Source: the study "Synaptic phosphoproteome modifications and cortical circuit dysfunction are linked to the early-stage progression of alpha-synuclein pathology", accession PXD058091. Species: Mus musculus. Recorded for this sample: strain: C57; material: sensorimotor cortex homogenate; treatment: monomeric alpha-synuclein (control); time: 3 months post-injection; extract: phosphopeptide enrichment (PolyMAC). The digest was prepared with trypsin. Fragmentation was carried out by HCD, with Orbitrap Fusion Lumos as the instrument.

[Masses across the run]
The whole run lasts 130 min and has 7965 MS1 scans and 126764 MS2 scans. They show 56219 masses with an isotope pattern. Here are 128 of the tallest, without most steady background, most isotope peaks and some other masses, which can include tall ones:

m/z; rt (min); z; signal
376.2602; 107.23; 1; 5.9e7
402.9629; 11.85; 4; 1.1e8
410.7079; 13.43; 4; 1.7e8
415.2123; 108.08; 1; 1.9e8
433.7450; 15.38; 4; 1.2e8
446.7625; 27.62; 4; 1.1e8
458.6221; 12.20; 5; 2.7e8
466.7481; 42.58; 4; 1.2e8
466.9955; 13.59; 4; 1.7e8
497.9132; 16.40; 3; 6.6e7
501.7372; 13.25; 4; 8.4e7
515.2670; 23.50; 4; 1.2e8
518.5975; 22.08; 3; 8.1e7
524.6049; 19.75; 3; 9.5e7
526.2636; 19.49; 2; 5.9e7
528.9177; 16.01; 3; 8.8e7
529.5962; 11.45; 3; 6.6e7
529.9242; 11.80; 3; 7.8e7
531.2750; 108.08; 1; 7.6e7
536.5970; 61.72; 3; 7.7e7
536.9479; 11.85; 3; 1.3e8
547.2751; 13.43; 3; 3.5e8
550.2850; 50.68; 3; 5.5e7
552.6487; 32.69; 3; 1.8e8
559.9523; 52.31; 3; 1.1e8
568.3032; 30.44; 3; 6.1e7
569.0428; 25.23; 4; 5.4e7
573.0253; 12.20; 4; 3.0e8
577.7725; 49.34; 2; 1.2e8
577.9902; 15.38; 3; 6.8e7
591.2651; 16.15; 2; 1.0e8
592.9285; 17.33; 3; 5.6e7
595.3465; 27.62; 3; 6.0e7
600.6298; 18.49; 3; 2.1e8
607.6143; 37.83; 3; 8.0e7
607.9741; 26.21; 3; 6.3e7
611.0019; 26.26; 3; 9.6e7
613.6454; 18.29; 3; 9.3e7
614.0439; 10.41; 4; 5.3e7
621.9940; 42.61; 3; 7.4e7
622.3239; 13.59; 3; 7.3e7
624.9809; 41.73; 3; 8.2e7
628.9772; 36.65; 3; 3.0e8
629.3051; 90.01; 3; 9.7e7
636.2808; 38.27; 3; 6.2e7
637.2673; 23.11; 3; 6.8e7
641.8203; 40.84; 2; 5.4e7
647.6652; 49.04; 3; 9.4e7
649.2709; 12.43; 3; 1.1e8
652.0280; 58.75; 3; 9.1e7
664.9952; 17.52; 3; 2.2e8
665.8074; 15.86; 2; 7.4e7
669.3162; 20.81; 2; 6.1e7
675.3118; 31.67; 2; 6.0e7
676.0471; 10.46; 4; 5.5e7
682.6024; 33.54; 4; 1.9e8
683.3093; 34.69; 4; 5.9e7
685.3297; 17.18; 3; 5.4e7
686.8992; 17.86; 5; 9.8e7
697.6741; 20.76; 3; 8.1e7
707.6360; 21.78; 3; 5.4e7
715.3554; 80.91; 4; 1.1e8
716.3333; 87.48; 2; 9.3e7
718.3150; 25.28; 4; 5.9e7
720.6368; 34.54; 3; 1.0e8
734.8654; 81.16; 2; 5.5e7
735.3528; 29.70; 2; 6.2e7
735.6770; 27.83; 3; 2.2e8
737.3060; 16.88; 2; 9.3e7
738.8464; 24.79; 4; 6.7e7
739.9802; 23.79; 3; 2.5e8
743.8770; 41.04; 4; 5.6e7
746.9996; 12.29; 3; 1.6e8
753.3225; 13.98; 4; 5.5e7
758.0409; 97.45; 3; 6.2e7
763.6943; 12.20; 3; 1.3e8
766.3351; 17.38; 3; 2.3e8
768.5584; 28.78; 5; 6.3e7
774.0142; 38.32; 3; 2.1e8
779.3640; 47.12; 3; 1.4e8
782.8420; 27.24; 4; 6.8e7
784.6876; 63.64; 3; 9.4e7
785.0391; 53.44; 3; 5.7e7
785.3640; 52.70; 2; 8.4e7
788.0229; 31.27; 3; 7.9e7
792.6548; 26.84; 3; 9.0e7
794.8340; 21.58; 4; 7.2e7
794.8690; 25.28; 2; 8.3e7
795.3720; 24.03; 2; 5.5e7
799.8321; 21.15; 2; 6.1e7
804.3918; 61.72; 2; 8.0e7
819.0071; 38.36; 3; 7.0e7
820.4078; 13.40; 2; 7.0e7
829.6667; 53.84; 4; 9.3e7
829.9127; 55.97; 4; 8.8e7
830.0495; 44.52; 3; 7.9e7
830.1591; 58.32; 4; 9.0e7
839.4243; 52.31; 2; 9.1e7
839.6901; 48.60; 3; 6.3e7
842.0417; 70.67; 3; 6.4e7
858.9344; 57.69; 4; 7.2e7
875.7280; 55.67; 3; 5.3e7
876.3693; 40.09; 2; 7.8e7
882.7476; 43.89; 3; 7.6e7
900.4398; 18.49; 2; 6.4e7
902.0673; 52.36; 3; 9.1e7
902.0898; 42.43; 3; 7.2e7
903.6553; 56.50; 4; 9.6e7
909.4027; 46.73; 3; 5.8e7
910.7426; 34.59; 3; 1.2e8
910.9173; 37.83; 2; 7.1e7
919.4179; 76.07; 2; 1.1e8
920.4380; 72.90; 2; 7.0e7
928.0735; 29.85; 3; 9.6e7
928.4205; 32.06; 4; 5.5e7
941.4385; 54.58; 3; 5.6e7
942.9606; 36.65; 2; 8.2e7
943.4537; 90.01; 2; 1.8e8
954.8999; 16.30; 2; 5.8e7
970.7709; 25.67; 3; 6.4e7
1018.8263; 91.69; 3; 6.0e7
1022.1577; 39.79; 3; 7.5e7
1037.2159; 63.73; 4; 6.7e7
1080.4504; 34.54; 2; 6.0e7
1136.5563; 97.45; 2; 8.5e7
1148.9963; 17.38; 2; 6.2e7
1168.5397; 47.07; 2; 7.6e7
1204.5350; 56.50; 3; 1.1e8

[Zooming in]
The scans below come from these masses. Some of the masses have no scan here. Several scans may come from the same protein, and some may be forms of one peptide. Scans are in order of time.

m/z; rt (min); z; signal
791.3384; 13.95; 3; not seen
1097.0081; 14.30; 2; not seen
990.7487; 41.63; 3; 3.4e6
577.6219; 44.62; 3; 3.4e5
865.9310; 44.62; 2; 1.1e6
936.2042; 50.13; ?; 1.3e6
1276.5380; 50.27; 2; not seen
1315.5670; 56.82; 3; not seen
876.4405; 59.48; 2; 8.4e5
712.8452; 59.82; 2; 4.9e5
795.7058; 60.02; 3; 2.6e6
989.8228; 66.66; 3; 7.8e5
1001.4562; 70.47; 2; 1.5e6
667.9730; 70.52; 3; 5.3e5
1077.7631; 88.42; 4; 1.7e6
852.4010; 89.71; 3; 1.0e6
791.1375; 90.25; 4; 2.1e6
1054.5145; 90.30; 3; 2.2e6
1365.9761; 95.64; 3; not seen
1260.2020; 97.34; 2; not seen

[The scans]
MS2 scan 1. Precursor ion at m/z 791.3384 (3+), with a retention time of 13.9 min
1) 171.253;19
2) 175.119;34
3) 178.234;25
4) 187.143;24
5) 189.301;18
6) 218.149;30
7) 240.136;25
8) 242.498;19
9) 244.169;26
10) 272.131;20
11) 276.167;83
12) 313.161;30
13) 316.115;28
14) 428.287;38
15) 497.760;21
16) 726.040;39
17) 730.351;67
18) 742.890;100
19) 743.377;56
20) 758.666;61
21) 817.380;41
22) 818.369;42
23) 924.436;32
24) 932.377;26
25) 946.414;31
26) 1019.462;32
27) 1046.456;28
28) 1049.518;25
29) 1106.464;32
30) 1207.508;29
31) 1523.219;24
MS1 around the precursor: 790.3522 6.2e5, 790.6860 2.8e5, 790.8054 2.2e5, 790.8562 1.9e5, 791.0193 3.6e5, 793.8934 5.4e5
Match: RSS(ph)PINSQSQTC(cam)ESPNQDTR, uncertain, 60%; or RS(ph)SPINSQSQTC(cam)ESPNQDTR, outside chance, 15%; or RSSPINS(ph)QSQTC(cam)ESPNQDTR, outside chance, 10%; or RSSPINSQS(ph)QTC(cam)ESPNQDTR, outside chance, 5%
From: Protein unc-80 homolog (Unc80, Q8BLN6)
Assignments, taking the likeliest candidate:
1) 171.253;19 (unknown)
2) 175.119;34 (y1)
3) 178.234;25 (unknown)
4) 187.143;24 (unknown)
5) 189.301;18 (unknown)
6) 218.149;30 (unknown)
7) 240.136;25 (unknown)
8) 242.498;19 (unknown)
9) 244.169;26 (unknown)
10) 272.131;20 (unknown)
11) 276.167;83 (y2)
12) 313.161;30 (b3-98)
13) 316.115;28 (unknown)
14) 428.287;38 (unknown)
15) 497.760;21 (unknown)
16) 726.040;39 (unknown)
17) 730.351;67 (y6)
18) 742.890;100 (unknown)
19) 743.377;56 (unknown)
20) 758.666;61 (parent-98^3+)
21) 817.380;41 (y7)
22) 818.369;42 (unknown)
23) 924.436;32 (unknown)
24) 932.377;26 (unknown)
25) 946.414;31 (y8)
26) 1019.462;32 (unknown)
27) 1046.456;28 (unknown)
28) 1049.518;25 (unknown)
29) 1106.464;32 (y9)
30) 1207.508;29 (y10)
31) 1523.219;24 (unknown)

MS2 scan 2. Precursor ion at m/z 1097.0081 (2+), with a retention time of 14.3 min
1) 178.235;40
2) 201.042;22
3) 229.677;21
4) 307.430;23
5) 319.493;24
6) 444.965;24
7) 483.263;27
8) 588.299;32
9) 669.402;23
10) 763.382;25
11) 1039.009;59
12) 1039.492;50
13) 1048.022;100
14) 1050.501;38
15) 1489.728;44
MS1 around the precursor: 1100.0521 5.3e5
Match: KEDSKTS(ph)TSVTSVNQASTSR, outside chance, 20%; or KEDSKT(ph)STSVTSVNQASTSR, outside chance, 15%; or KEDSKTSTS(ph)VTSVNQASTSR, outside chance, 10%; or KEDSKTST(ph)SVTSVNQASTSR, outside chance, 5%; or something else, uncertain, 50%
From: Gamma-aminobutyric acid type B receptor subunit 2 (Gabbr2, Q80T41), if the peptide is right
Assignments, taking the likeliest candidate:
1) 178.235;40 (unknown)
2) 201.042;22 (unknown)
3) 229.677;21 (unknown)
4) 307.430;23 (unknown)
5) 319.493;24 (unknown)
6) 444.965;24 (unknown)
7) 483.263;27 (unknown)
8) 588.299;32 (b5)
9) 669.402;23 (unknown)
10) 763.382;25 (y7)
11) 1039.009;59 (unknown)
12) 1039.492;50 (unknown)
13) 1048.022;100 (parent-98^2+)
14) 1050.501;38 (y10)
15) 1489.728;44 (unknown)

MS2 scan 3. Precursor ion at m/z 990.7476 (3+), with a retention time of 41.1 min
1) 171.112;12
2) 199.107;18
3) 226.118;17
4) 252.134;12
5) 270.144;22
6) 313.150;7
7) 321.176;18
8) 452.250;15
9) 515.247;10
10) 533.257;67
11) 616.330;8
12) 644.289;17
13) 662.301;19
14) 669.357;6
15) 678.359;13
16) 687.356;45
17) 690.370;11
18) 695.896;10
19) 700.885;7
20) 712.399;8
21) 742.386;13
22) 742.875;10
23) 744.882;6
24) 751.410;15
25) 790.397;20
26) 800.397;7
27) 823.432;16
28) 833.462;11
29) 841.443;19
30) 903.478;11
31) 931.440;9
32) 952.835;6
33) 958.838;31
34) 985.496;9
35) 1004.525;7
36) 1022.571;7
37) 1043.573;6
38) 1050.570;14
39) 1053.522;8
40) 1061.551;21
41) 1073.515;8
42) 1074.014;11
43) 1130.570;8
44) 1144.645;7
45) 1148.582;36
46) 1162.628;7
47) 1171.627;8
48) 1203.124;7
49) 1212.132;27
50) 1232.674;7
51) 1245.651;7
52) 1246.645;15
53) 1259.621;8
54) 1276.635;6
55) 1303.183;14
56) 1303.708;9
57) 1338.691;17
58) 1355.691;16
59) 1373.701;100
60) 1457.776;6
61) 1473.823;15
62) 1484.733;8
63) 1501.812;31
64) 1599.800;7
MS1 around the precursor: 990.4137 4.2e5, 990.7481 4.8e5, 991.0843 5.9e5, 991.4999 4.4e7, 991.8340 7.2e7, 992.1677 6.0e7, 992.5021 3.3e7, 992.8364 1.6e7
Match: no peptide assigned

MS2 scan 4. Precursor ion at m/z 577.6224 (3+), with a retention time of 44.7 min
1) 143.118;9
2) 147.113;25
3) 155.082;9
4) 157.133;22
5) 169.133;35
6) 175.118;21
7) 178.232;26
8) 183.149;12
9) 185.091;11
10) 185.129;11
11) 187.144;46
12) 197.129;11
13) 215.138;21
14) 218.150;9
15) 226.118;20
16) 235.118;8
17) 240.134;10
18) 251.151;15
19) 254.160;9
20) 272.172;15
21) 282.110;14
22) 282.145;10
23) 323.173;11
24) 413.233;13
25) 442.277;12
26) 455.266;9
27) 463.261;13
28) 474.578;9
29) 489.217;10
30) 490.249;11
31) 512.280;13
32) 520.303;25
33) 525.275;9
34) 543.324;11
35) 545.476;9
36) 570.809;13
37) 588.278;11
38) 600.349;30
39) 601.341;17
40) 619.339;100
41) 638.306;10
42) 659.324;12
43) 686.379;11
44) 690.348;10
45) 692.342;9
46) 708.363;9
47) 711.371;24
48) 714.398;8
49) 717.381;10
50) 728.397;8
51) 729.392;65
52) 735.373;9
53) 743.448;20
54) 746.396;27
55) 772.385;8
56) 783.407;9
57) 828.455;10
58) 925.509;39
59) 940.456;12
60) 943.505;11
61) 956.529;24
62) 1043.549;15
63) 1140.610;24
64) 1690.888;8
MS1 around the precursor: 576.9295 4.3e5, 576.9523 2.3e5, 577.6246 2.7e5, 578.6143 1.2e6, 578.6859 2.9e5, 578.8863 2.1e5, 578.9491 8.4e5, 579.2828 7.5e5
Match: ALQTS(ph)PQPVEGTGLPR, probable, 85%; or ALQT(ph)SPQPVEGTGLPR, outside chance, 10%
From: Inositol hexakisphosphate and diphosphoinositol-pentakisphosphate kinase 1 (Ppip5k1, A2ARP1)
Assignments, taking the likeliest candidate:
1) 143.118;9 (unknown)
2) 147.113;25 (unknown)
3) 155.082;9 (unknown)
4) 157.133;22 (a2)
5) 169.133;35 (unknown)
6) 175.118;21 (y1)
7) 178.232;26 (unknown)
8) 183.149;12 (unknown)
9) 185.091;11 (unknown)
10) 185.129;11 (b2)
11) 187.144;46 (unknown)
12) 197.129;11 (unknown)
13) 215.138;21 (unknown)
14) 218.150;9 (unknown)
15) 226.118;20 (unknown)
16) 235.118;8 (unknown)
17) 240.134;10 (unknown)
18) 251.151;15 (unknown)
19) 254.160;9 (y2-18)
20) 272.172;15 (y2)
21) 282.110;14 (unknown)
22) 282.145;10 (unknown)
23) 323.173;11 (PQP internal)
24) 413.233;13 (unknown)
25) 442.277;12 (y4)
26) 455.266;9 (unknown)
27) 463.261;13 (y9^2+)
28) 474.578;9 (unknown)
29) 489.217;10 (unknown)
30) 490.249;11 (unknown)
31) 512.280;13 (unknown)
32) 520.303;25 (unknown)
33) 525.275;9 (unknown)
34) 543.324;11 (y5)
35) 545.476;9 (unknown)
36) 570.809;13 (unknown)
37) 588.278;11 (unknown)
38) 600.349;30 (y6)
39) 601.341;17 (unknown)
40) 619.339;100 (unknown)
41) 638.306;10 (unknown)
42) 659.324;12 (y12^2+)
43) 686.379;11 (unknown)
44) 690.348;10 (unknown)
45) 692.342;9 (unknown)
46) 708.363;9 (b7-98)
47) 711.371;24 (y7-18)
48) 714.398;8 (unknown)
49) 717.381;10 (unknown)
50) 728.397;8 (unknown)
51) 729.392;65 (y7)
52) 735.373;9 (unknown)
53) 743.448;20 (unknown)
54) 746.396;27 (unknown)
55) 772.385;8 (unknown)
56) 783.407;9 (unknown)
57) 828.455;10 (y8)
58) 925.509;39 (y9)
59) 940.456;12 (unknown)
60) 943.505;11 (unknown)
61) 956.529;24 (unknown)
62) 1043.549;15 (unknown)
63) 1140.610;24 (unknown)
64) 1690.888;8 (unknown)

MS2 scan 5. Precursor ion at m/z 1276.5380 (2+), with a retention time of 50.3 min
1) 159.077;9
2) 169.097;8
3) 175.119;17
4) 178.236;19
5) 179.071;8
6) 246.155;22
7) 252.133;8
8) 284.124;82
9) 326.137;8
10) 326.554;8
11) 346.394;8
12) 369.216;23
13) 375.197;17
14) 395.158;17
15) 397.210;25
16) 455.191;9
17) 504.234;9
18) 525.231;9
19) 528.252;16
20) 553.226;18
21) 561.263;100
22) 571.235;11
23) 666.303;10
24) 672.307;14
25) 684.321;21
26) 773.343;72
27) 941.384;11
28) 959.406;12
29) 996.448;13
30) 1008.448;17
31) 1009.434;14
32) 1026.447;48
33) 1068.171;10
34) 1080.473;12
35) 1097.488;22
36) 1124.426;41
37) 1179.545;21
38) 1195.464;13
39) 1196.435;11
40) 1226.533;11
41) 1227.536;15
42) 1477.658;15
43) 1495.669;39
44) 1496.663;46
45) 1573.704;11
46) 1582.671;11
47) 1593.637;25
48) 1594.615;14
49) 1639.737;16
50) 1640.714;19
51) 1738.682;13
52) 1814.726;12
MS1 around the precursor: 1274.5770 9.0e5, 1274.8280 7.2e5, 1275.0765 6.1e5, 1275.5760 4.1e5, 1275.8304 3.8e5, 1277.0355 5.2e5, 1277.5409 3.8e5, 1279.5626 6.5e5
Match: SAEPADLMGSPTAEAPSS(ph)PDGEEAR, probable, 85%; or SAEPADLMGSPTAEAPS(ph)SPDGEEAR, outside chance, 10%
From: Arf-GAP with GTPase, ANK repeat and PH domain-containing protein 1 (Agap1, E9Q3K3)
Assignments, taking the likeliest candidate:
1) 159.077;9 (b2)
2) 169.097;8 (PA internal)
3) 175.119;17 (y1)
4) 178.236;19 (unknown)
5) 179.071;8 (unknown)
6) 246.155;22 (y2)
7) 252.133;8 (unknown)
8) 284.124;82 (PAD internal)
9) 326.137;8 (unknown)
10) 326.554;8 (unknown)
11) 346.394;8 (unknown)
12) 369.216;23 (unknown)
13) 375.197;17 (y3)
14) 395.158;17 (unknown)
15) 397.210;25 (PADL internal)
16) 455.191;9 (unknown)
17) 504.234;9 (y4)
18) 525.231;9 (unknown)
19) 528.252;16 (PADLM internal)
20) 553.226;18 (b6-18)
21) 561.263;100 (y5)
22) 571.235;11 (b6)
23) 666.303;10 (b7-18)
24) 672.307;14 (unknown)
25) 684.321;21 (b7)
26) 773.343;72 (y7)
27) 941.384;11 (unknown)
28) 959.406;12 (b10)
29) 996.448;13 (unknown)
30) 1008.448;17 (unknown)
31) 1009.434;14 (unknown)
32) 1026.447;48 (y10-98)
33) 1068.171;10 (unknown)
34) 1080.473;12 (unknown)
35) 1097.488;22 (y11-98)
36) 1124.426;41 (y10)
37) 1179.545;21 (unknown)
38) 1195.464;13 (y11)
39) 1196.435;11 (unknown)
40) 1226.533;11 (y12-98)
41) 1227.536;15 (parent-98^2+)
42) 1477.658;15 (unknown)
43) 1495.669;39 (y15-98)
44) 1496.663;46 (y15-98 13C)
45) 1573.704;11 (unknown)
46) 1582.671;11 (unknown)
47) 1593.637;25 (y15)
48) 1594.615;14 (unknown)
49) 1639.737;16 (y17-98)
50) 1640.714;19 (unknown)
51) 1738.682;13 (unknown)
52) 1814.726;12 (unknown)

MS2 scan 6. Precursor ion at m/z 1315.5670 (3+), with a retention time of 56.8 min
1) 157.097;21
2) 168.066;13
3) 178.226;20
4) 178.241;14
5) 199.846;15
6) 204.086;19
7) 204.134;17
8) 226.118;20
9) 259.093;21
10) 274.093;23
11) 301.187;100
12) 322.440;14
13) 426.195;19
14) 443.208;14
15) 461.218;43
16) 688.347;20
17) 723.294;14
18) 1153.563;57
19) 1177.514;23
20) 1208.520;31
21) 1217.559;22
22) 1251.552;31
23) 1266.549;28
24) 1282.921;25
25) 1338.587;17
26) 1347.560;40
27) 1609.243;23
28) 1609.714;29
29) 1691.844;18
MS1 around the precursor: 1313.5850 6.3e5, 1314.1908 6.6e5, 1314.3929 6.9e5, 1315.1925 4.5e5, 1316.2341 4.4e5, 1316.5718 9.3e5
Match: GVEEGSAPAGC(cam)GFRPASSENEEMKTDPGS(ph)IENLC(cam)PGK, uncertain, 60%; or something else, uncertain, 40%
From: Inositol hexakisphosphate and diphosphoinositol-pentakisphosphate kinase 1 (Ppip5k1, A2ARP1), if the peptide is right
Assignments:
1) 157.097;21 (b2)
2) 168.066;13 (unknown)
3) 178.226;20 (unknown)
4) 178.241;14 (unknown)
5) 199.846;15 (unknown)
6) 204.086;19 (unknown)
7) 204.134;17 (y2)
8) 226.118;20 (PAG internal)
9) 259.093;21 (EE internal)
10) 274.093;23 (unknown)
11) 301.187;100 (y3)
12) 322.440;14 (unknown)
13) 426.195;19 (unknown)
14) 443.208;14 (y4-18)
15) 461.218;43 (y4)
16) 688.347;20 (y6)
17) 723.294;14 (unknown)
18) 1153.563;57 (y11-98)
19) 1177.514;23 (unknown)
20) 1208.520;31 (unknown)
21) 1217.559;22 (unknown)
22) 1251.552;31 (y11)
23) 1266.549;28 (unknown)
24) 1282.921;25 (parent-98^3+)
25) 1338.587;17 (b26-18^2+)
26) 1347.560;40 (b26^2+)
27) 1609.243;23 (y30-98^2+)
28) 1609.714;29 (unknown)
29) 1691.844;18 (unknown)

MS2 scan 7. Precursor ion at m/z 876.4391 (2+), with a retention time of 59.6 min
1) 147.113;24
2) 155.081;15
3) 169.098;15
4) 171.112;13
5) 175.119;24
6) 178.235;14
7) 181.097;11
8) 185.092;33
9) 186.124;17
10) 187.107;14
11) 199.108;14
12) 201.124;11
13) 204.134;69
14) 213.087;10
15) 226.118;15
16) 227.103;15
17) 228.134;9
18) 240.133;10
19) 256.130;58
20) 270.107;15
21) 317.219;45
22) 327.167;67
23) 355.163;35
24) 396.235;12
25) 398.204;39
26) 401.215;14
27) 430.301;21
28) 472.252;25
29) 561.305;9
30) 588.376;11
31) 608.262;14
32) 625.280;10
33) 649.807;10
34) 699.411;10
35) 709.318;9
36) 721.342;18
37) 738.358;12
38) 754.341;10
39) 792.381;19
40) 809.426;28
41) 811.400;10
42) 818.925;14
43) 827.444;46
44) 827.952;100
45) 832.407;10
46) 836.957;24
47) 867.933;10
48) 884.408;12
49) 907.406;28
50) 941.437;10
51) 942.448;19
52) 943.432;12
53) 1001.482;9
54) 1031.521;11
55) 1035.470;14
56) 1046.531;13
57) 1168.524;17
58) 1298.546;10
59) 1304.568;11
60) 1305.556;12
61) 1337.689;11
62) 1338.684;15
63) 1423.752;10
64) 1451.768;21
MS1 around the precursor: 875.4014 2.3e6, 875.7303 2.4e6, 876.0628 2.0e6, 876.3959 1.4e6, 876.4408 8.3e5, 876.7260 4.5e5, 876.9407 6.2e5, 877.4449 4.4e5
Match: GRS(ph)LNIADQEGTLLGK, secure, 99%
From: SURP and G-patch domain-containing protein 2 (Sugp2, Q8CH09)
Assignments:
1) 147.113;24 (y1)
2) 155.081;15 (unknown)
3) 169.098;15 (unknown)
4) 171.112;13 (unknown)
5) 175.119;24 (unknown)
6) 178.235;14 (unknown)
7) 181.097;11 (unknown)
8) 185.092;33 (unknown)
9) 186.124;17 (y2-18)
10) 187.107;14 (y2-17)
11) 199.108;14 (unknown)
12) 201.124;11 (unknown)
13) 204.134;69 (y2)
14) 213.087;10 (unknown)
15) 226.118;15 (unknown)
16) 227.103;15 (unknown)
17) 228.134;9 (unknown)
18) 240.133;10 (unknown)
19) 256.130;58 (unknown)
20) 270.107;15 (unknown)
21) 317.219;45 (y3)
22) 327.167;67 (unknown)
23) 355.163;35 (unknown)
24) 396.235;12 (b4-98)
25) 398.204;39 (unknown)
26) 401.215;14 (unknown)
27) 430.301;21 (y4)
28) 472.252;25 (unknown)
29) 561.305;9 (unknown)
30) 588.376;11 (y6)
31) 608.262;14 (b5)
32) 625.280;10 (unknown)
33) 649.807;10 (unknown)
34) 699.411;10 (y7-18)
35) 709.318;9 (b13-18^2+)
36) 721.342;18 (b6)
37) 738.358;12 (unknown)
38) 754.341;10 (unknown)
39) 792.381;19 (b7)
40) 809.426;28 (b8-98)
41) 811.400;10 (unknown)
42) 818.925;14 (unknown)
43) 827.444;46 (parent-98^2+)
44) 827.952;100 (unknown)
45) 832.407;10 (unknown)
46) 836.957;24 (unknown)
47) 867.933;10 (parent-17^2+)
48) 884.408;12 (unknown)
49) 907.406;28 (b8)
50) 941.437;10 (unknown)
51) 942.448;19 (unknown)
52) 943.432;12 (unknown)
53) 1001.482;9 (unknown)
54) 1031.521;11 (y10)
55) 1035.470;14 (b9)
56) 1046.531;13 (unknown)
57) 1168.524;17 (unknown)
58) 1298.546;10 (unknown)
59) 1304.568;11 (b12-18)
60) 1305.556;12 (b12-17)
61) 1337.689;11 (b13-98)
62) 1338.684;15 (b13-98 13C)
63) 1423.752;10 (unknown)
64) 1451.768;21 (unknown)

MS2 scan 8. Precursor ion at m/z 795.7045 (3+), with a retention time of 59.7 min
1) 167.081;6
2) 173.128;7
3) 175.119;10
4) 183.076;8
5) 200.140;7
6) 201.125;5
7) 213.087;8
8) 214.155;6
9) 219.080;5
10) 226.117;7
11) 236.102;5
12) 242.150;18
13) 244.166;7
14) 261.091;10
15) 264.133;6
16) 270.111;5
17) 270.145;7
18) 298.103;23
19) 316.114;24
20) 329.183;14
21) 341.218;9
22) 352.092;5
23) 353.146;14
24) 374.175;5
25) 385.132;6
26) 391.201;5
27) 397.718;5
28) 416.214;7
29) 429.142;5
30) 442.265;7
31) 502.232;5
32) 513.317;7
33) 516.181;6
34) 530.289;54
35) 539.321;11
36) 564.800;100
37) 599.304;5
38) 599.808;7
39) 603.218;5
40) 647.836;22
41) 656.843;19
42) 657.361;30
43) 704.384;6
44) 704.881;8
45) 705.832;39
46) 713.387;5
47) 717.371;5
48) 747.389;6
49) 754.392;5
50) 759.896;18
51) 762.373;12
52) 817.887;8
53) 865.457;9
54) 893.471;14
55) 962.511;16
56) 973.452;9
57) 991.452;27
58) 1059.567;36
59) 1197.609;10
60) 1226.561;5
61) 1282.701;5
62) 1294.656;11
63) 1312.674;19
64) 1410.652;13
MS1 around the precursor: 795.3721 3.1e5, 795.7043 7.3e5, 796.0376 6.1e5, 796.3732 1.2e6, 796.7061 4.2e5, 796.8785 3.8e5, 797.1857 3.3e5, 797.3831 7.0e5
Match: EADMSSIQIPSS(ph)PPAHGSPQLR, probable, 95%
From: Serine/threonine-protein phosphatase 6 regulatory subunit 1 (Ppp6r1, Q7TSI3)
Assignments:
1) 167.081;6 (unknown)
2) 173.128;7 (SI-28 internal)
3) 175.119;10 (y1)
4) 183.076;8 (b2-18)
5) 200.140;7 (unknown)
6) 201.125;5 (SI internal)
7) 213.087;8 (unknown)
8) 214.155;6 (IQ-28 internal)
9) 219.080;5 (MS internal)
10) 226.117;7 (PQ internal)
11) 236.102;5 (unknown)
12) 242.150;18 (IQ internal)
13) 244.166;7 (unknown)
14) 261.091;10 (unknown)
15) 264.133;6 (unknown)
16) 270.111;5 (unknown)
17) 270.145;7 (unknown)
18) 298.103;23 (b3-18)
19) 316.114;24 (b3)
20) 329.183;14 (y6^2+)
21) 341.218;9 (unknown)
22) 352.092;5 (PSS(ph) internal)
23) 353.146;14 (unknown)
24) 374.175;5 (unknown)
25) 385.132;6 (unknown)
26) 391.201;5 (unknown)
27) 397.718;5 (y7^2+)
28) 416.214;7 (SSIQ internal)
29) 429.142;5 (b4-18)
30) 442.265;7 (SIQI internal)
31) 502.232;5 (unknown)
32) 513.317;7 (y4)
33) 516.181;6 (b5-18)
34) 530.289;54 (y10^2+)
35) 539.321;11 (unknown)
36) 564.800;100 (y11-98^2+)
37) 599.304;5 (unknown)
38) 599.808;7 (unknown)
39) 603.218;5 (b6-18)
40) 647.836;22 (unknown)
41) 656.843;19 (y13-98^2+)
42) 657.361;30 (y6)
43) 704.384;6 (unknown)
44) 704.881;8 (unknown)
45) 705.832;39 (y13^2+)
46) 713.387;5 (y14-98^2+)
47) 717.371;5 (unknown)
48) 747.389;6 (unknown)
49) 754.392;5 (unknown)
50) 759.896;18 (unknown)
51) 762.373;12 (y14^2+)
52) 817.887;8 (y15-17^2+)
53) 865.457;9 (y8)
54) 893.471;14 (unknown)
55) 962.511;16 (y9)
56) 973.452;9 (unknown)
57) 991.452;27 (unknown)
58) 1059.567;36 (y10)
59) 1197.609;10 (unknown)
60) 1226.561;5 (y11)
61) 1282.701;5 (unknown)
62) 1294.656;11 (unknown)
63) 1312.674;19 (y13-98)
64) 1410.652;13 (y13)

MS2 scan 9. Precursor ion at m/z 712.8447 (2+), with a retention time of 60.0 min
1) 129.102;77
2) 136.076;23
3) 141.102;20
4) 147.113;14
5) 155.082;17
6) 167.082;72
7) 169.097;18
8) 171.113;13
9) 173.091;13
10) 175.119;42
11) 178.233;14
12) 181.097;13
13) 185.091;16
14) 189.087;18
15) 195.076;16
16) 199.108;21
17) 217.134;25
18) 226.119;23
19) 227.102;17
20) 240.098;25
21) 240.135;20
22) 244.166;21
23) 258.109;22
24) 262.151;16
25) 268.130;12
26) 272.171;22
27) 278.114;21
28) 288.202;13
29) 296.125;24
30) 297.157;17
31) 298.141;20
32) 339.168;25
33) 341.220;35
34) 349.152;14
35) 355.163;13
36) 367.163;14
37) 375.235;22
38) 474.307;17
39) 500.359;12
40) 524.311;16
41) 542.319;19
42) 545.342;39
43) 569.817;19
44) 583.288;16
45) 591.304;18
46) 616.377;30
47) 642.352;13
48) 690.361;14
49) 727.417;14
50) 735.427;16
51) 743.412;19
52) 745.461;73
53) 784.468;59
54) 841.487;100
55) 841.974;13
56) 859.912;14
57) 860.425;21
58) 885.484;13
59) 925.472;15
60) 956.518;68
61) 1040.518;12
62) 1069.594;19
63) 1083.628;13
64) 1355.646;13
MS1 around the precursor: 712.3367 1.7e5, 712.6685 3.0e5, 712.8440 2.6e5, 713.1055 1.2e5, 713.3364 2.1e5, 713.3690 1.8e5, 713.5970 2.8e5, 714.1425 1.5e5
Match: TSS(ph)LDGPAAAVLSR, probable, 95%
From: Rho GTPase-activating protein 22 (Arhgap22, Q8BL80)
Assignments:
1) 129.102;77 (unknown)
2) 136.076;23 (unknown)
3) 141.102;20 (unknown)
4) 147.113;14 (unknown)
5) 155.082;17 (unknown)
6) 167.082;72 (unknown)
7) 169.097;18 (unknown)
8) 171.113;13 (unknown)
9) 173.091;13 (unknown)
10) 175.119;42 (y1)
11) 178.233;14 (unknown)
12) 181.097;13 (unknown)
13) 185.091;16 (unknown)
14) 189.087;18 (b2)
15) 195.076;16 (unknown)
16) 199.108;21 (unknown)
17) 217.134;25 (unknown)
18) 226.119;23 (GPA internal)
19) 227.102;17 (unknown)
20) 240.098;25 (unknown)
21) 240.135;20 (PAA internal)
22) 244.166;21 (unknown)
23) 258.109;22 (b3-98)
24) 262.151;16 (y2)
25) 268.130;12 (unknown)
26) 272.171;22 (unknown)
27) 278.114;21 (unknown)
28) 288.202;13 (unknown)
29) 296.125;24 (unknown)
30) 297.157;17 (GPAA internal)
31) 298.141;20 (unknown)
32) 339.168;25 (unknown)
33) 341.220;35 (unknown)
34) 349.152;14 (unknown)
35) 355.163;13 (unknown)
36) 367.163;14 (unknown)
37) 375.235;22 (y3)
38) 474.307;17 (y4)
39) 500.359;12 (unknown)
40) 524.311;16 (unknown)
41) 542.319;19 (unknown)
42) 545.342;39 (y5)
43) 569.817;19 (y12-98^2+)
44) 583.288;16 (unknown)
45) 591.304;18 (unknown)
46) 616.377;30 (y6)
47) 642.352;13 (unknown)
48) 690.361;14 (unknown)
49) 727.417;14 (unknown)
50) 735.427;16 (unknown)
51) 743.412;19 (unknown)
52) 745.461;73 (unknown)
53) 784.468;59 (y8)
54) 841.487;100 (y9)
55) 841.974;13 (unknown)
56) 859.912;14 (unknown)
57) 860.425;21 (unknown)
58) 885.484;13 (unknown)
59) 925.472;15 (unknown)
60) 956.518;68 (y10)
61) 1040.518;12 (unknown)
62) 1069.594;19 (y11)
63) 1083.628;13 (unknown)
64) 1355.646;13 (unknown)

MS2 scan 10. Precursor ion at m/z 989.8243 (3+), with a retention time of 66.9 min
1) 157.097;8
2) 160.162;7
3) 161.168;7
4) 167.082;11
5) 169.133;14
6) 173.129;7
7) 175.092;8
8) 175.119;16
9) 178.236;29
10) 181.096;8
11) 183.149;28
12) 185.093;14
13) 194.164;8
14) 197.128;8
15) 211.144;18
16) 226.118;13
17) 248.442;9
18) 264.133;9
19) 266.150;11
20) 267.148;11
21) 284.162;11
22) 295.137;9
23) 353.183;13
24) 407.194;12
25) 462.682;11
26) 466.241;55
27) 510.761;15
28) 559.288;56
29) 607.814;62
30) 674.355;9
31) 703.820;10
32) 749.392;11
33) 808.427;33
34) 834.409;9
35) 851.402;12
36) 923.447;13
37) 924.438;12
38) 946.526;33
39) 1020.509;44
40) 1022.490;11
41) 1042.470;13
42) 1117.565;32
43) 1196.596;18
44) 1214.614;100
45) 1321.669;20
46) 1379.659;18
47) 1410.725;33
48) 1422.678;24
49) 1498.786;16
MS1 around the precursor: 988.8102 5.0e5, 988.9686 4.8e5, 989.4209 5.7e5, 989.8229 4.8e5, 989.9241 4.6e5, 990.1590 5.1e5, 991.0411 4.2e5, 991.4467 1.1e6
Match: LPPASTPTSPSS(ph)PGLSPVPPPDKVDGFSR, outside chance, 25%; or LPPASTPTS(ph)PSSPGLSPVPPPDKVDGFSR, outside chance, 20%; or LPPAST(ph)PTSPSSPGLSPVPPPDKVDGFSR, outside chance, 15%; or LPPASTPTSPSSPGLS(ph)PVPPPDKVDGFSR, outside chance, 10%; or something else, outside chance, 30%
From: Serine/threonine-protein phosphatase 2A 56 kDa regulatory subunit beta isoform (Ppp2r5b, Q6PD28), if the peptide is right
Assignments, taking the likeliest candidate:
1) 157.097;8 (SP-28 internal)
2) 160.162;7 (unknown)
3) 161.168;7 (unknown)
4) 167.082;11 (SP-18 internal)
5) 169.133;14 (PV-28 internal)
6) 173.129;7 (unknown)
7) 175.092;8 (unknown)
8) 175.119;16 (y1)
9) 178.236;29 (unknown)
10) 181.096;8 (unknown)
11) 183.149;28 (a2)
12) 185.093;14 (SP internal)
13) 194.164;8 (unknown)
14) 197.128;8 (PV internal)
15) 211.144;18 (b2)
16) 226.118;13 (unknown)
17) 248.442;9 (unknown)
18) 264.133;9 (unknown)
19) 266.150;11 (PPA internal)
20) 267.148;11 (unknown)
21) 284.162;11 (SPV internal)
22) 295.137;9 (unknown)
23) 353.183;13 (PPAS internal)
24) 407.194;12 (PPPD internal)
25) 462.682;11 (unknown)
26) 466.241;55 (y4)
27) 510.761;15 (y9^2+)
28) 559.288;56 (y10^2+)
29) 607.814;62 (y11^2+)
30) 674.355;9 (unknown)
31) 703.820;10 (unknown)
32) 749.392;11 (y14^2+)
33) 808.427;33 (y7)
34) 834.409;9 (unknown)
35) 851.402;12 (unknown)
36) 923.447;13 (y8)
37) 924.438;12 (unknown)
38) 946.526;33 (unknown)
39) 1020.509;44 (y9)
40) 1022.490;11 (unknown)
41) 1042.470;13 (unknown)
42) 1117.565;32 (y10)
43) 1196.596;18 (y11-18)
44) 1214.614;100 (y11)
45) 1321.669;20 (unknown)
46) 1379.659;18 (unknown)
47) 1410.725;33 (y13)
48) 1422.678;24 (unknown)
49) 1498.786;16 (unknown)

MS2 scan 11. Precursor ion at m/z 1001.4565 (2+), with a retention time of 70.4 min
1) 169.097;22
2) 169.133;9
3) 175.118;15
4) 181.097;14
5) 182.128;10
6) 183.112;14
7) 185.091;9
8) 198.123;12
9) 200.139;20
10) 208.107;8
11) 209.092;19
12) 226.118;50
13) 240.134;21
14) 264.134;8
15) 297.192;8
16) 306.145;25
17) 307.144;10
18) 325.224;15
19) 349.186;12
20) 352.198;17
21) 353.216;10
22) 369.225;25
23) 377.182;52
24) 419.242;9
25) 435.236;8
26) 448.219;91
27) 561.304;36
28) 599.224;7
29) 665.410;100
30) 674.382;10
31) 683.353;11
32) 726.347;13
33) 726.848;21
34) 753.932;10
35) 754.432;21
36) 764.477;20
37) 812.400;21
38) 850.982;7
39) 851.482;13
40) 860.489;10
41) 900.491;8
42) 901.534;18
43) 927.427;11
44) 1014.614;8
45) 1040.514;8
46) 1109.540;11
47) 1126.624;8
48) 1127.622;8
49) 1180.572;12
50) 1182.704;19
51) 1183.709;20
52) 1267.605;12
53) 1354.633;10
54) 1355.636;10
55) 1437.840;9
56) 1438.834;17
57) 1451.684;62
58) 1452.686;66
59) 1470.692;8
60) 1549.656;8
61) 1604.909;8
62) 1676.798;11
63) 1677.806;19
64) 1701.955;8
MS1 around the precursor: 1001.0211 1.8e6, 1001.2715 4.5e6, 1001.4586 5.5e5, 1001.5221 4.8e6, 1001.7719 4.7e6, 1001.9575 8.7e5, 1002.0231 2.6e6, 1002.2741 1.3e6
Match: QVPQPSSAS(ph)LDEYTLMR, probable, 95%
From: Insulin receptor substrate 2 (Irs2, P81122)
Assignments:
1) 169.097;22 (unknown)
2) 169.133;9 (unknown)
3) 175.118;15 (y1)
4) 181.097;14 (unknown)
5) 182.128;10 (unknown)
6) 183.112;14 (unknown)
7) 185.091;9 (unknown)
8) 198.123;12 (unknown)
9) 200.139;20 (a2)
10) 208.107;8 (unknown)
11) 209.092;19 (unknown)
12) 226.118;50 (unknown)
13) 240.134;21 (unknown)
14) 264.134;8 (unknown)
15) 297.192;8 (a3)
16) 306.145;25 (unknown)
17) 307.144;10 (unknown)
18) 325.224;15 (unknown)
19) 349.186;12 (unknown)
20) 352.198;17 (unknown)
21) 353.216;10 (unknown)
22) 369.225;25 (unknown)
23) 377.182;52 (unknown)
24) 419.242;9 (y3)
25) 435.236;8 (b4-18)
26) 448.219;91 (unknown)
27) 561.304;36 (unknown)
28) 599.224;7 (unknown)
29) 665.410;100 (unknown)
30) 674.382;10 (unknown)
31) 683.353;11 (y5)
32) 726.347;13 (y13-98^2+)
33) 726.848;21 (y13-98^2+ 13C)
34) 753.932;10 (unknown)
35) 754.432;21 (unknown)
36) 764.477;20 (unknown)
37) 812.400;21 (y6)
38) 850.982;7 (unknown)
39) 851.482;13 (unknown)
40) 860.489;10 (unknown)
41) 900.491;8 (unknown)
42) 901.534;18 (unknown)
43) 927.427;11 (y7)
44) 1014.614;8 (unknown)
45) 1040.514;8 (y8)
46) 1109.540;11 (y9-98)
47) 1126.624;8 (unknown)
48) 1127.622;8 (unknown)
49) 1180.572;12 (y10-98)
50) 1182.704;19 (unknown)
51) 1183.709;20 (unknown)
52) 1267.605;12 (y11-98)
53) 1354.633;10 (y12-98)
54) 1355.636;10 (y12-98 13C)
55) 1437.840;9 (unknown)
56) 1438.834;17 (unknown)
57) 1451.684;62 (y13-98)
58) 1452.686;66 (y13-98 13C)
59) 1470.692;8 (unknown)
60) 1549.656;8 (y13)
61) 1604.909;8 (unknown)
62) 1676.798;11 (y15-98)
63) 1677.806;19 (y15-98 13C)
64) 1701.955;8 (unknown)

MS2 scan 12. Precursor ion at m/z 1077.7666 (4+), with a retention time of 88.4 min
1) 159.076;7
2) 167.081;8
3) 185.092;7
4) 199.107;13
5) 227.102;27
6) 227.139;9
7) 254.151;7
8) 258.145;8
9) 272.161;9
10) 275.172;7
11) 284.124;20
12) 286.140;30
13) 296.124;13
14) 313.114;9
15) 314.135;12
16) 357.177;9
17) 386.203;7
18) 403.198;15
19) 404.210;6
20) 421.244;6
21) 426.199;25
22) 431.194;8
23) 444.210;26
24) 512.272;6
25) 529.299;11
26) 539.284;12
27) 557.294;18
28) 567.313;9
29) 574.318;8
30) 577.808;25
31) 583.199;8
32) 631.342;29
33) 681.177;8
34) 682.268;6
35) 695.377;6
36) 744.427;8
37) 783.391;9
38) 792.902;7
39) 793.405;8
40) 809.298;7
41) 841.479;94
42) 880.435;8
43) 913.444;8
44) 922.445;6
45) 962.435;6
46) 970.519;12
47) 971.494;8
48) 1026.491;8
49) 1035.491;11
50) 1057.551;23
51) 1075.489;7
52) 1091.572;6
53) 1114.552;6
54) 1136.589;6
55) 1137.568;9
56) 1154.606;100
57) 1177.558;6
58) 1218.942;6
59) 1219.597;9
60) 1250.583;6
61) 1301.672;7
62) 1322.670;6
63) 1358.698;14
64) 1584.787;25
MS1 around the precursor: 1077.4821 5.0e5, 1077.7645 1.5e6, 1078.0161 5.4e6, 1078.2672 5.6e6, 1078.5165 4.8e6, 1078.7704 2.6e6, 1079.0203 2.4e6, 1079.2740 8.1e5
Match: none found

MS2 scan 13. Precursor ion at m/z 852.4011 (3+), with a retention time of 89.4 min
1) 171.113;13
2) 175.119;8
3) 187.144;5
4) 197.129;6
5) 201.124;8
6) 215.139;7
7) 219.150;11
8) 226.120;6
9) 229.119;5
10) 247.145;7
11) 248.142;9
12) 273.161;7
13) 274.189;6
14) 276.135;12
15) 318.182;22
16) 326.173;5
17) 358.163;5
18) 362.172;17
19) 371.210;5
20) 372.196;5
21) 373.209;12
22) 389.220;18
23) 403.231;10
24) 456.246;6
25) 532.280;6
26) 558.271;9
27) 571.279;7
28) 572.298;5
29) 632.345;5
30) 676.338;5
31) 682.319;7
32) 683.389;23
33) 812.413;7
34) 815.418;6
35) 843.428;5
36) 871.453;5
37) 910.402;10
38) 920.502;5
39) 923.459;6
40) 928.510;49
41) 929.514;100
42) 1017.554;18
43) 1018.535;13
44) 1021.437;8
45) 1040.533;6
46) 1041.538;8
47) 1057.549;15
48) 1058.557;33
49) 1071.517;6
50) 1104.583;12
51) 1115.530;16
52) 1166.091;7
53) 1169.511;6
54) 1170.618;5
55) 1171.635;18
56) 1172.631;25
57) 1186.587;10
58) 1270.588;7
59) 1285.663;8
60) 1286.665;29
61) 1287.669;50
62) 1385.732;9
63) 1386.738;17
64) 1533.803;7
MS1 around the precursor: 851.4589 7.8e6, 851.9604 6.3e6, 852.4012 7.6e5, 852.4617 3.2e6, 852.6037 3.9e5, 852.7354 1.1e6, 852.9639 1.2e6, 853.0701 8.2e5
Match: ITELDKDLEEVTMQLQDT(ph)PEK, secure, 99%
From: Gamma-aminobutyric acid type B receptor subunit 2 (Gabbr2, Q80T41)
Assignments:
1) 171.113;13 (unknown)
2) 175.119;8 (unknown)
3) 187.144;5 (a2)
4) 197.129;6 (b2-18)
5) 201.124;8 (unknown)
6) 215.139;7 (b2)
7) 219.150;11 (unknown)
8) 226.120;6 (unknown)
9) 229.119;5 (unknown)
10) 247.145;7 (unknown)
11) 248.142;9 (unknown)
12) 273.161;7 (unknown)
13) 274.189;6 (unknown)
14) 276.135;12 (unknown)
15) 318.182;22 (unknown)
16) 326.173;5 (b3-18)
17) 358.163;5 (ELD internal)
18) 362.172;17 (unknown)
19) 371.210;5 (unknown)
20) 372.196;5 (unknown)
21) 373.209;12 (y3)
22) 389.220;18 (unknown)
23) 403.231;10 (unknown)
24) 456.246;6 (y4-98)
25) 532.280;6 (unknown)
26) 558.271;9 (unknown)
27) 571.279;7 (y5-98)
28) 572.298;5 (b5)
29) 632.345;5 (unknown)
30) 676.338;5 (unknown)
31) 682.319;7 (unknown)
32) 683.389;23 (unknown)
33) 812.413;7 (y7-98)
34) 815.418;6 (b7)
35) 843.428;5 (unknown)
36) 871.453;5 (b15-17^2+)
37) 910.402;10 (y7)
38) 920.502;5 (unknown)
39) 923.459;6 (unknown)
40) 928.510;49 (b8)
41) 929.514;100 (unknown)
42) 1017.554;18 (unknown)
43) 1018.535;13 (unknown)
44) 1021.437;8 (y8-17)
45) 1040.533;6 (b9-17)
46) 1041.538;8 (b9-17 13C)
47) 1057.549;15 (b9)
48) 1058.557;33 (unknown)
49) 1071.517;6 (y9-98)
50) 1104.583;12 (unknown)
51) 1115.530;16 (unknown)
52) 1166.091;7 (unknown)
53) 1169.511;6 (y9)
54) 1170.618;5 (unknown)
55) 1171.635;18 (unknown)
56) 1172.631;25 (unknown)
57) 1186.587;10 (b10)
58) 1270.588;7 (unknown)
59) 1285.663;8 (b11)
60) 1286.665;29 (unknown)
61) 1287.669;50 (unknown)
62) 1385.732;9 (unknown)
63) 1386.738;17 (b12)
64) 1533.803;7 (unknown)

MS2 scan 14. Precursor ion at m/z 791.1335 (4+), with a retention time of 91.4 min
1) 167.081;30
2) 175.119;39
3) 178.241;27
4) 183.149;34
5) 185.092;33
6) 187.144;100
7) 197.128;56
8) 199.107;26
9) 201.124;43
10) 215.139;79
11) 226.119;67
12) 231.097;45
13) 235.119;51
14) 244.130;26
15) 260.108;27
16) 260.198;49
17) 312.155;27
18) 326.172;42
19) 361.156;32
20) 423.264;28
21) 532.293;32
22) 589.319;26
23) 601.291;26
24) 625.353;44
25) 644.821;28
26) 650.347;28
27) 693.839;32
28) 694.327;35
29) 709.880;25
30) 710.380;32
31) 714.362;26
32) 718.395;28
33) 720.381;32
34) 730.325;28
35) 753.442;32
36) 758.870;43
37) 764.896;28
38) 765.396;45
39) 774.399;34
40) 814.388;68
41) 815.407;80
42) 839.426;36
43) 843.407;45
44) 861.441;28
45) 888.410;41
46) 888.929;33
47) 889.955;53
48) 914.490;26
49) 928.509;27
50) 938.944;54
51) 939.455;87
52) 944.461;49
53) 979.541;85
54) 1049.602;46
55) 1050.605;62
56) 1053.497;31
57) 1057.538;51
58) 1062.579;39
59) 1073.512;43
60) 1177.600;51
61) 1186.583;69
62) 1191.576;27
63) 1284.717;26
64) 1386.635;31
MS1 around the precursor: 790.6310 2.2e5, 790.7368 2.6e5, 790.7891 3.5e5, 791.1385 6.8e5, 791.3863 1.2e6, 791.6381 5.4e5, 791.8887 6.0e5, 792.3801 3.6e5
Against scan 13, this peptide measures about 606.32 Da heavier. Shared peaks include that scan's b2, b7, b8, b9 and b10. Moved by the same mass: scan 13's y3 to 979.541 (y8 here).
Match: ITELDKDLEEVTMQLQDT(ph)PEKTTYIK, probable, 90%
From: Gamma-aminobutyric acid type B receptor subunit 2 (Gabbr2, Q80T41)
Assignments:
1) 167.081;30 (unknown)
2) 175.119;39 (unknown)
3) 178.241;27 (unknown)
4) 183.149;34 (unknown)
5) 185.092;33 (unknown)
6) 187.144;100 (a2)
7) 197.128;56 (b2-18)
8) 199.107;26 (unknown)
9) 201.124;43 (VT internal)
10) 215.139;79 (b2)
11) 226.119;67 (unknown)
12) 231.097;45 (TE internal)
13) 235.119;51 (unknown)
14) 244.130;26 (DK internal)
15) 260.108;27 (MQ internal)
16) 260.198;49 (y2)
17) 312.155;27 (unknown)
18) 326.172;42 (b3-18)
19) 361.156;32 (TMQ internal)
20) 423.264;28 (y3)
21) 532.293;32 (unknown)
22) 589.319;26 (y10-98^2+)
23) 601.291;26 (unknown)
24) 625.353;44 (y5)
25) 644.821;28 (unknown)
26) 650.347;28 (unknown)
27) 693.839;32 (unknown)
28) 694.327;35 (unknown)
29) 709.880;25 (y12-98^2+)
30) 710.380;32 (y12-98^2+ 13C)
31) 714.362;26 (unknown)
32) 718.395;28 (unknown)
33) 720.381;32 (unknown)
34) 730.325;28 (unknown)
35) 753.442;32 (y6)
36) 758.870;43 (y12^2+)
37) 764.896;28 (unknown)
38) 765.396;45 (unknown)
39) 774.399;34 (unknown)
40) 814.388;68 (b14-18^2+)
41) 815.407;80 (b7)
42) 839.426;36 (y14-98^2+)
43) 843.407;45 (unknown)
44) 861.441;28 (unknown)
45) 888.410;41 (y14^2+)
46) 888.929;33 (unknown)
47) 889.955;53 (y15-98^2+)
48) 914.490;26 (unknown)
49) 928.509;27 (b8)
50) 938.944;54 (y15^2+)
51) 939.455;87 (unknown)
52) 944.461;49 (unknown)
53) 979.541;85 (y8)
54) 1049.602;46 (unknown)
55) 1050.605;62 (unknown)
56) 1053.497;31 (unknown)
57) 1057.538;51 (b9)
58) 1062.579;39 (y9-98)
59) 1073.512;43 (unknown)
60) 1177.600;51 (y10-98)
61) 1186.583;69 (b10)
62) 1191.576;27 (unknown)
63) 1284.717;26 (unknown)
64) 1386.635;31 (y11-17)

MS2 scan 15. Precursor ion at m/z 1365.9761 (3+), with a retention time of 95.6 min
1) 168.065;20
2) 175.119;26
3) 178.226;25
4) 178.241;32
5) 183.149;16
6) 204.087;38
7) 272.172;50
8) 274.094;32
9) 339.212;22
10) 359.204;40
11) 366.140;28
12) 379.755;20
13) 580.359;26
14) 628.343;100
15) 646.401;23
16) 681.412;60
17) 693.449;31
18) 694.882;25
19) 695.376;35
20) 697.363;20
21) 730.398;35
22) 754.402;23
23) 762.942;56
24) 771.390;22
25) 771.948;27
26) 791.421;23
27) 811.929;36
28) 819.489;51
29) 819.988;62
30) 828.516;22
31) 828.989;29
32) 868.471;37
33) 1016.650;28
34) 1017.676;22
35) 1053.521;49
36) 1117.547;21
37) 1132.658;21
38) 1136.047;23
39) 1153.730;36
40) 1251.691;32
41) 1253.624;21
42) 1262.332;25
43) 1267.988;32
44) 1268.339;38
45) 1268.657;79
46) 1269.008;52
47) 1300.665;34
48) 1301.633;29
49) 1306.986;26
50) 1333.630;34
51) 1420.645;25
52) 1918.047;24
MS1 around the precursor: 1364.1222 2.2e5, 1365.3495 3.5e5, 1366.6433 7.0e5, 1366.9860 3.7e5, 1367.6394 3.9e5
Match: RLS(ph)LQLPILHHAYLPSIGGVDASC(cam)VS(ph)PC(cam)VS(ph)PTASPR, favoured, 70%; or RLS(ph)LQLPILHHAYLPSIGGVDAS(ph)C(cam)VSPC(cam)VS(ph)PTASPR, outside chance, 10%; or something else, outside chance, 20%
From: Gamma-aminobutyric acid type B receptor subunit 2 (Gabbr2, Q80T41)
Assignments, taking the likeliest candidate:
1) 168.065;20 (unknown)
2) 175.119;26 (y1)
3) 178.226;25 (unknown)
4) 178.241;32 (unknown)
5) 183.149;16 (unknown)
6) 204.087;38 (unknown)
7) 272.172;50 (y2)
8) 274.094;32 (unknown)
9) 339.212;22 (b3-98)
10) 359.204;40 (y3)
11) 366.140;28 (unknown)
12) 379.755;20 (unknown)
13) 580.359;26 (b5-98)
14) 628.343;100 (y6)
15) 646.401;23 (unknown)
16) 681.412;60 (b12-98^2+)
17) 693.449;31 (b6-98)
18) 694.882;25 (b11^2+)
19) 695.376;35 (unknown)
20) 697.363;20 (y7-98)
21) 730.398;35 (b12^2+)
22) 754.402;23 (unknown)
23) 762.942;56 (b13-98^2+)
24) 771.390;22 (unknown)
25) 771.948;27 (unknown)
26) 791.421;23 (b6)
27) 811.929;36 (b13^2+)
28) 819.489;51 (b14-98^2+)
29) 819.988;62 (b14-98^2+ 13C)
30) 828.516;22 (unknown)
31) 828.989;29 (unknown)
32) 868.471;37 (b14^2+)
33) 1016.650;28 (b9-98)
34) 1017.676;22 (unknown)
35) 1053.521;49 (y10-98)
36) 1117.547;21 (unknown)
37) 1132.658;21 (unknown)
38) 1136.047;23 (unknown)
39) 1153.730;36 (b10-98)
40) 1251.691;32 (b10)
41) 1253.624;21 (unknown)
42) 1262.332;25 (unknown)
43) 1267.988;32 (unknown)
44) 1268.339;38 (unknown)
45) 1268.657;79 (unknown)
46) 1269.008;52 (unknown)
47) 1300.665;34 (unknown)
48) 1301.633;29 (unknown)
49) 1306.986;26 (unknown)
50) 1333.630;34 (unknown)
51) 1420.645;25 (unknown)
52) 1918.047;24 (unknown)

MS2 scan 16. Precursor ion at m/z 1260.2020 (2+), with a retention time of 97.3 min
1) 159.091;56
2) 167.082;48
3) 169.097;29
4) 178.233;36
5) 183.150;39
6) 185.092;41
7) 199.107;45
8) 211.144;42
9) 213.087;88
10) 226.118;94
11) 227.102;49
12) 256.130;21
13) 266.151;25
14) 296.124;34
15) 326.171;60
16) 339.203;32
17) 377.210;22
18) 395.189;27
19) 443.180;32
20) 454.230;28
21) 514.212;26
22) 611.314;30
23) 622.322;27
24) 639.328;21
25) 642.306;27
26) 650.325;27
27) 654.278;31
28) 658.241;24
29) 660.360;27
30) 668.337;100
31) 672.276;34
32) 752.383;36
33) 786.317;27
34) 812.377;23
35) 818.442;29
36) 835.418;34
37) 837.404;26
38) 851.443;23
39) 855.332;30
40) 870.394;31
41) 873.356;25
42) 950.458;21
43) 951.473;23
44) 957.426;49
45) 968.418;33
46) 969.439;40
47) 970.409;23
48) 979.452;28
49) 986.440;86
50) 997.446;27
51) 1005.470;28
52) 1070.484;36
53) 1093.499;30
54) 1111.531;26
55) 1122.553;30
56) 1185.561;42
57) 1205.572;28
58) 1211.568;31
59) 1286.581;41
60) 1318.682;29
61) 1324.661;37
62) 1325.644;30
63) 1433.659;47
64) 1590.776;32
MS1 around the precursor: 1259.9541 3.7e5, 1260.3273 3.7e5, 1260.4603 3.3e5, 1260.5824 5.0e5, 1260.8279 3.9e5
Match: QPEVS(ph)GFTALVKPIRNIITAKR via the M+1 peak, outside chance, 30%; or QPEVSGFTALVKPIRNIIT(ph)AKR via the M+1 peak, outside chance, 10%; or QPEVSGFT(ph)ALVKPIRNIITAKR via the M+1 peak, outside chance, 10%; or something else, uncertain, 50%
From: Protein unc-80 homolog (Unc80, Q8BLN6), if the peptide is right
Assignments, taking the likeliest candidate:
1) 159.091;56 (unknown)
2) 167.082;48 (unknown)
3) 169.097;29 (unknown)
4) 178.233;36 (unknown)
5) 183.150;39 (unknown)
6) 185.092;41 (unknown)
7) 199.107;45 (unknown)
8) 211.144;42 (unknown)
9) 213.087;88 (unknown)
10) 226.118;94 (b2)
11) 227.102;49 (unknown)
12) 256.130;21 (unknown)
13) 266.151;25 (unknown)
14) 296.124;34 (unknown)
15) 326.171;60 (unknown)
16) 339.203;32 (unknown)
17) 377.210;22 (unknown)
18) 395.189;27 (unknown)
19) 443.180;32 (unknown)
20) 454.230;28 (b4)
21) 514.212;26 (unknown)
22) 611.314;30 (unknown)
23) 622.322;27 (unknown)
24) 639.328;21 (unknown)
25) 642.306;27 (unknown)
26) 650.325;27 (unknown)
27) 654.278;31 (unknown)
28) 658.241;24 (unknown)
29) 660.360;27 (unknown)
30) 668.337;100 (unknown)
31) 672.276;34 (unknown)
32) 752.383;36 (unknown)
33) 786.317;27 (unknown)
34) 812.377;23 (unknown)
35) 818.442;29 (unknown)
36) 835.418;34 (unknown)
37) 837.404;26 (unknown)
38) 851.443;23 (unknown)
39) 855.332;30 (unknown)
40) 870.394;31 (unknown)
41) 873.356;25 (unknown)
42) 950.458;21 (unknown)
43) 951.473;23 (unknown)
44) 957.426;49 (unknown)
45) 968.418;33 (unknown)
46) 969.439;40 (unknown)
47) 970.409;23 (unknown)
48) 979.452;28 (unknown)
49) 986.440;86 (unknown)
50) 997.446;27 (unknown)
51) 1005.470;28 (unknown)
52) 1070.484;36 (unknown)
53) 1093.499;30 (unknown)
54) 1111.531;26 (unknown)
55) 1122.553;30 (unknown)
56) 1185.561;42 (unknown)
57) 1205.572;28 (unknown)
58) 1211.568;31 (unknown)
59) 1286.581;41 (unknown)
60) 1318.682;29 (unknown)
61) 1324.661;37 (unknown)
62) 1325.644;30 (unknown)
63) 1433.659;47 (unknown)
64) 1590.776;32 (unknown)

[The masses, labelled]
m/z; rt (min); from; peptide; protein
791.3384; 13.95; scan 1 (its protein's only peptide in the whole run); RSS(ph)PINSQSQTC(cam)ESPNQDTR (site uncertain); Unc80 (rests on one peptide)
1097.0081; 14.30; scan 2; KEDSKTS(ph)TSVTSVNQASTSR (only a guess); Gabbr2, if the peptide is right
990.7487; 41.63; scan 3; unknown; -
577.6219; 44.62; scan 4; ALQTS(ph)PQPVEGTGLPR (site uncertain); Ppip5k1
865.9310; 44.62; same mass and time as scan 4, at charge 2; ALQTS(ph)PQPVEGTGLPR (site uncertain); Ppip5k1
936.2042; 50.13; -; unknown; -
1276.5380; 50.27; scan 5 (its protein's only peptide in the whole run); SAEPADLMGSPTAEAPSS(ph)PDGEEAR (site uncertain); Agap1 (rests on one peptide)
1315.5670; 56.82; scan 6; GVEEGSAPAGC(cam)GFRPASSENEEMKTDPGS(ph)IENLC(cam)PGK (uncertain); Ppip5k1, if the peptide is right
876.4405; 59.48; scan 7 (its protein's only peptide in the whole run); GRS(ph)LNIADQEGTLLGK; Sugp2 (rests on one peptide)
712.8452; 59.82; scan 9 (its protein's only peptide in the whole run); TSS(ph)LDGPAAAVLSR; Arhgap22 (rests on one peptide)
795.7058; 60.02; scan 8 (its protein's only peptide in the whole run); EADMSSIQIPSS(ph)PPAHGSPQLR; Ppp6r1 (rests on one peptide)
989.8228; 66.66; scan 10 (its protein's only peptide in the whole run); LPPASTPTSPSS(ph)PGLSPVPPPDKVDGFSR (only a guess); Ppp2r5b, if the peptide is right (rests on one peptide)
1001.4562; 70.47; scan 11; QVPQPSSAS(ph)LDEYTLMR; Irs2
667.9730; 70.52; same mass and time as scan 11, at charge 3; QVPQPSSAS(ph)LDEYTLMR; Irs2
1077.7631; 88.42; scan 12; unknown; -
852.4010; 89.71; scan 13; ITELDKDLEEVTMQLQDT(ph)PEK; Gabbr2
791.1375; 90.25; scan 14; ITELDKDLEEVTMQLQDT(ph)PEKTTYIK; Gabbr2
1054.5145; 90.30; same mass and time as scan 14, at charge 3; ITELDKDLEEVTMQLQDT(ph)PEKTTYIK; Gabbr2
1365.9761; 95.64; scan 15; RLS(ph)LQLPILHHAYLPSIGGVDASC(cam)VS(ph)PC(cam)VS(ph)PTASPR (site uncertain); Gabbr2
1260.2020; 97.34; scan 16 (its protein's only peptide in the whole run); QPEVS(ph)GFTALVKPIRNIITAKR via the M+1 peak (only a guess); Unc80, if the peptide is right (rests on one peptide)

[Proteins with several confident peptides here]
- Scans 13, 14 and 15: 3 peptides of Gamma-aminobutyric acid type B receptor subunit 2 (Gabbr2, Q80T41). These scans cover residues 801-826 and 890-925 of its 940 residues. Scan 2 may belong here too.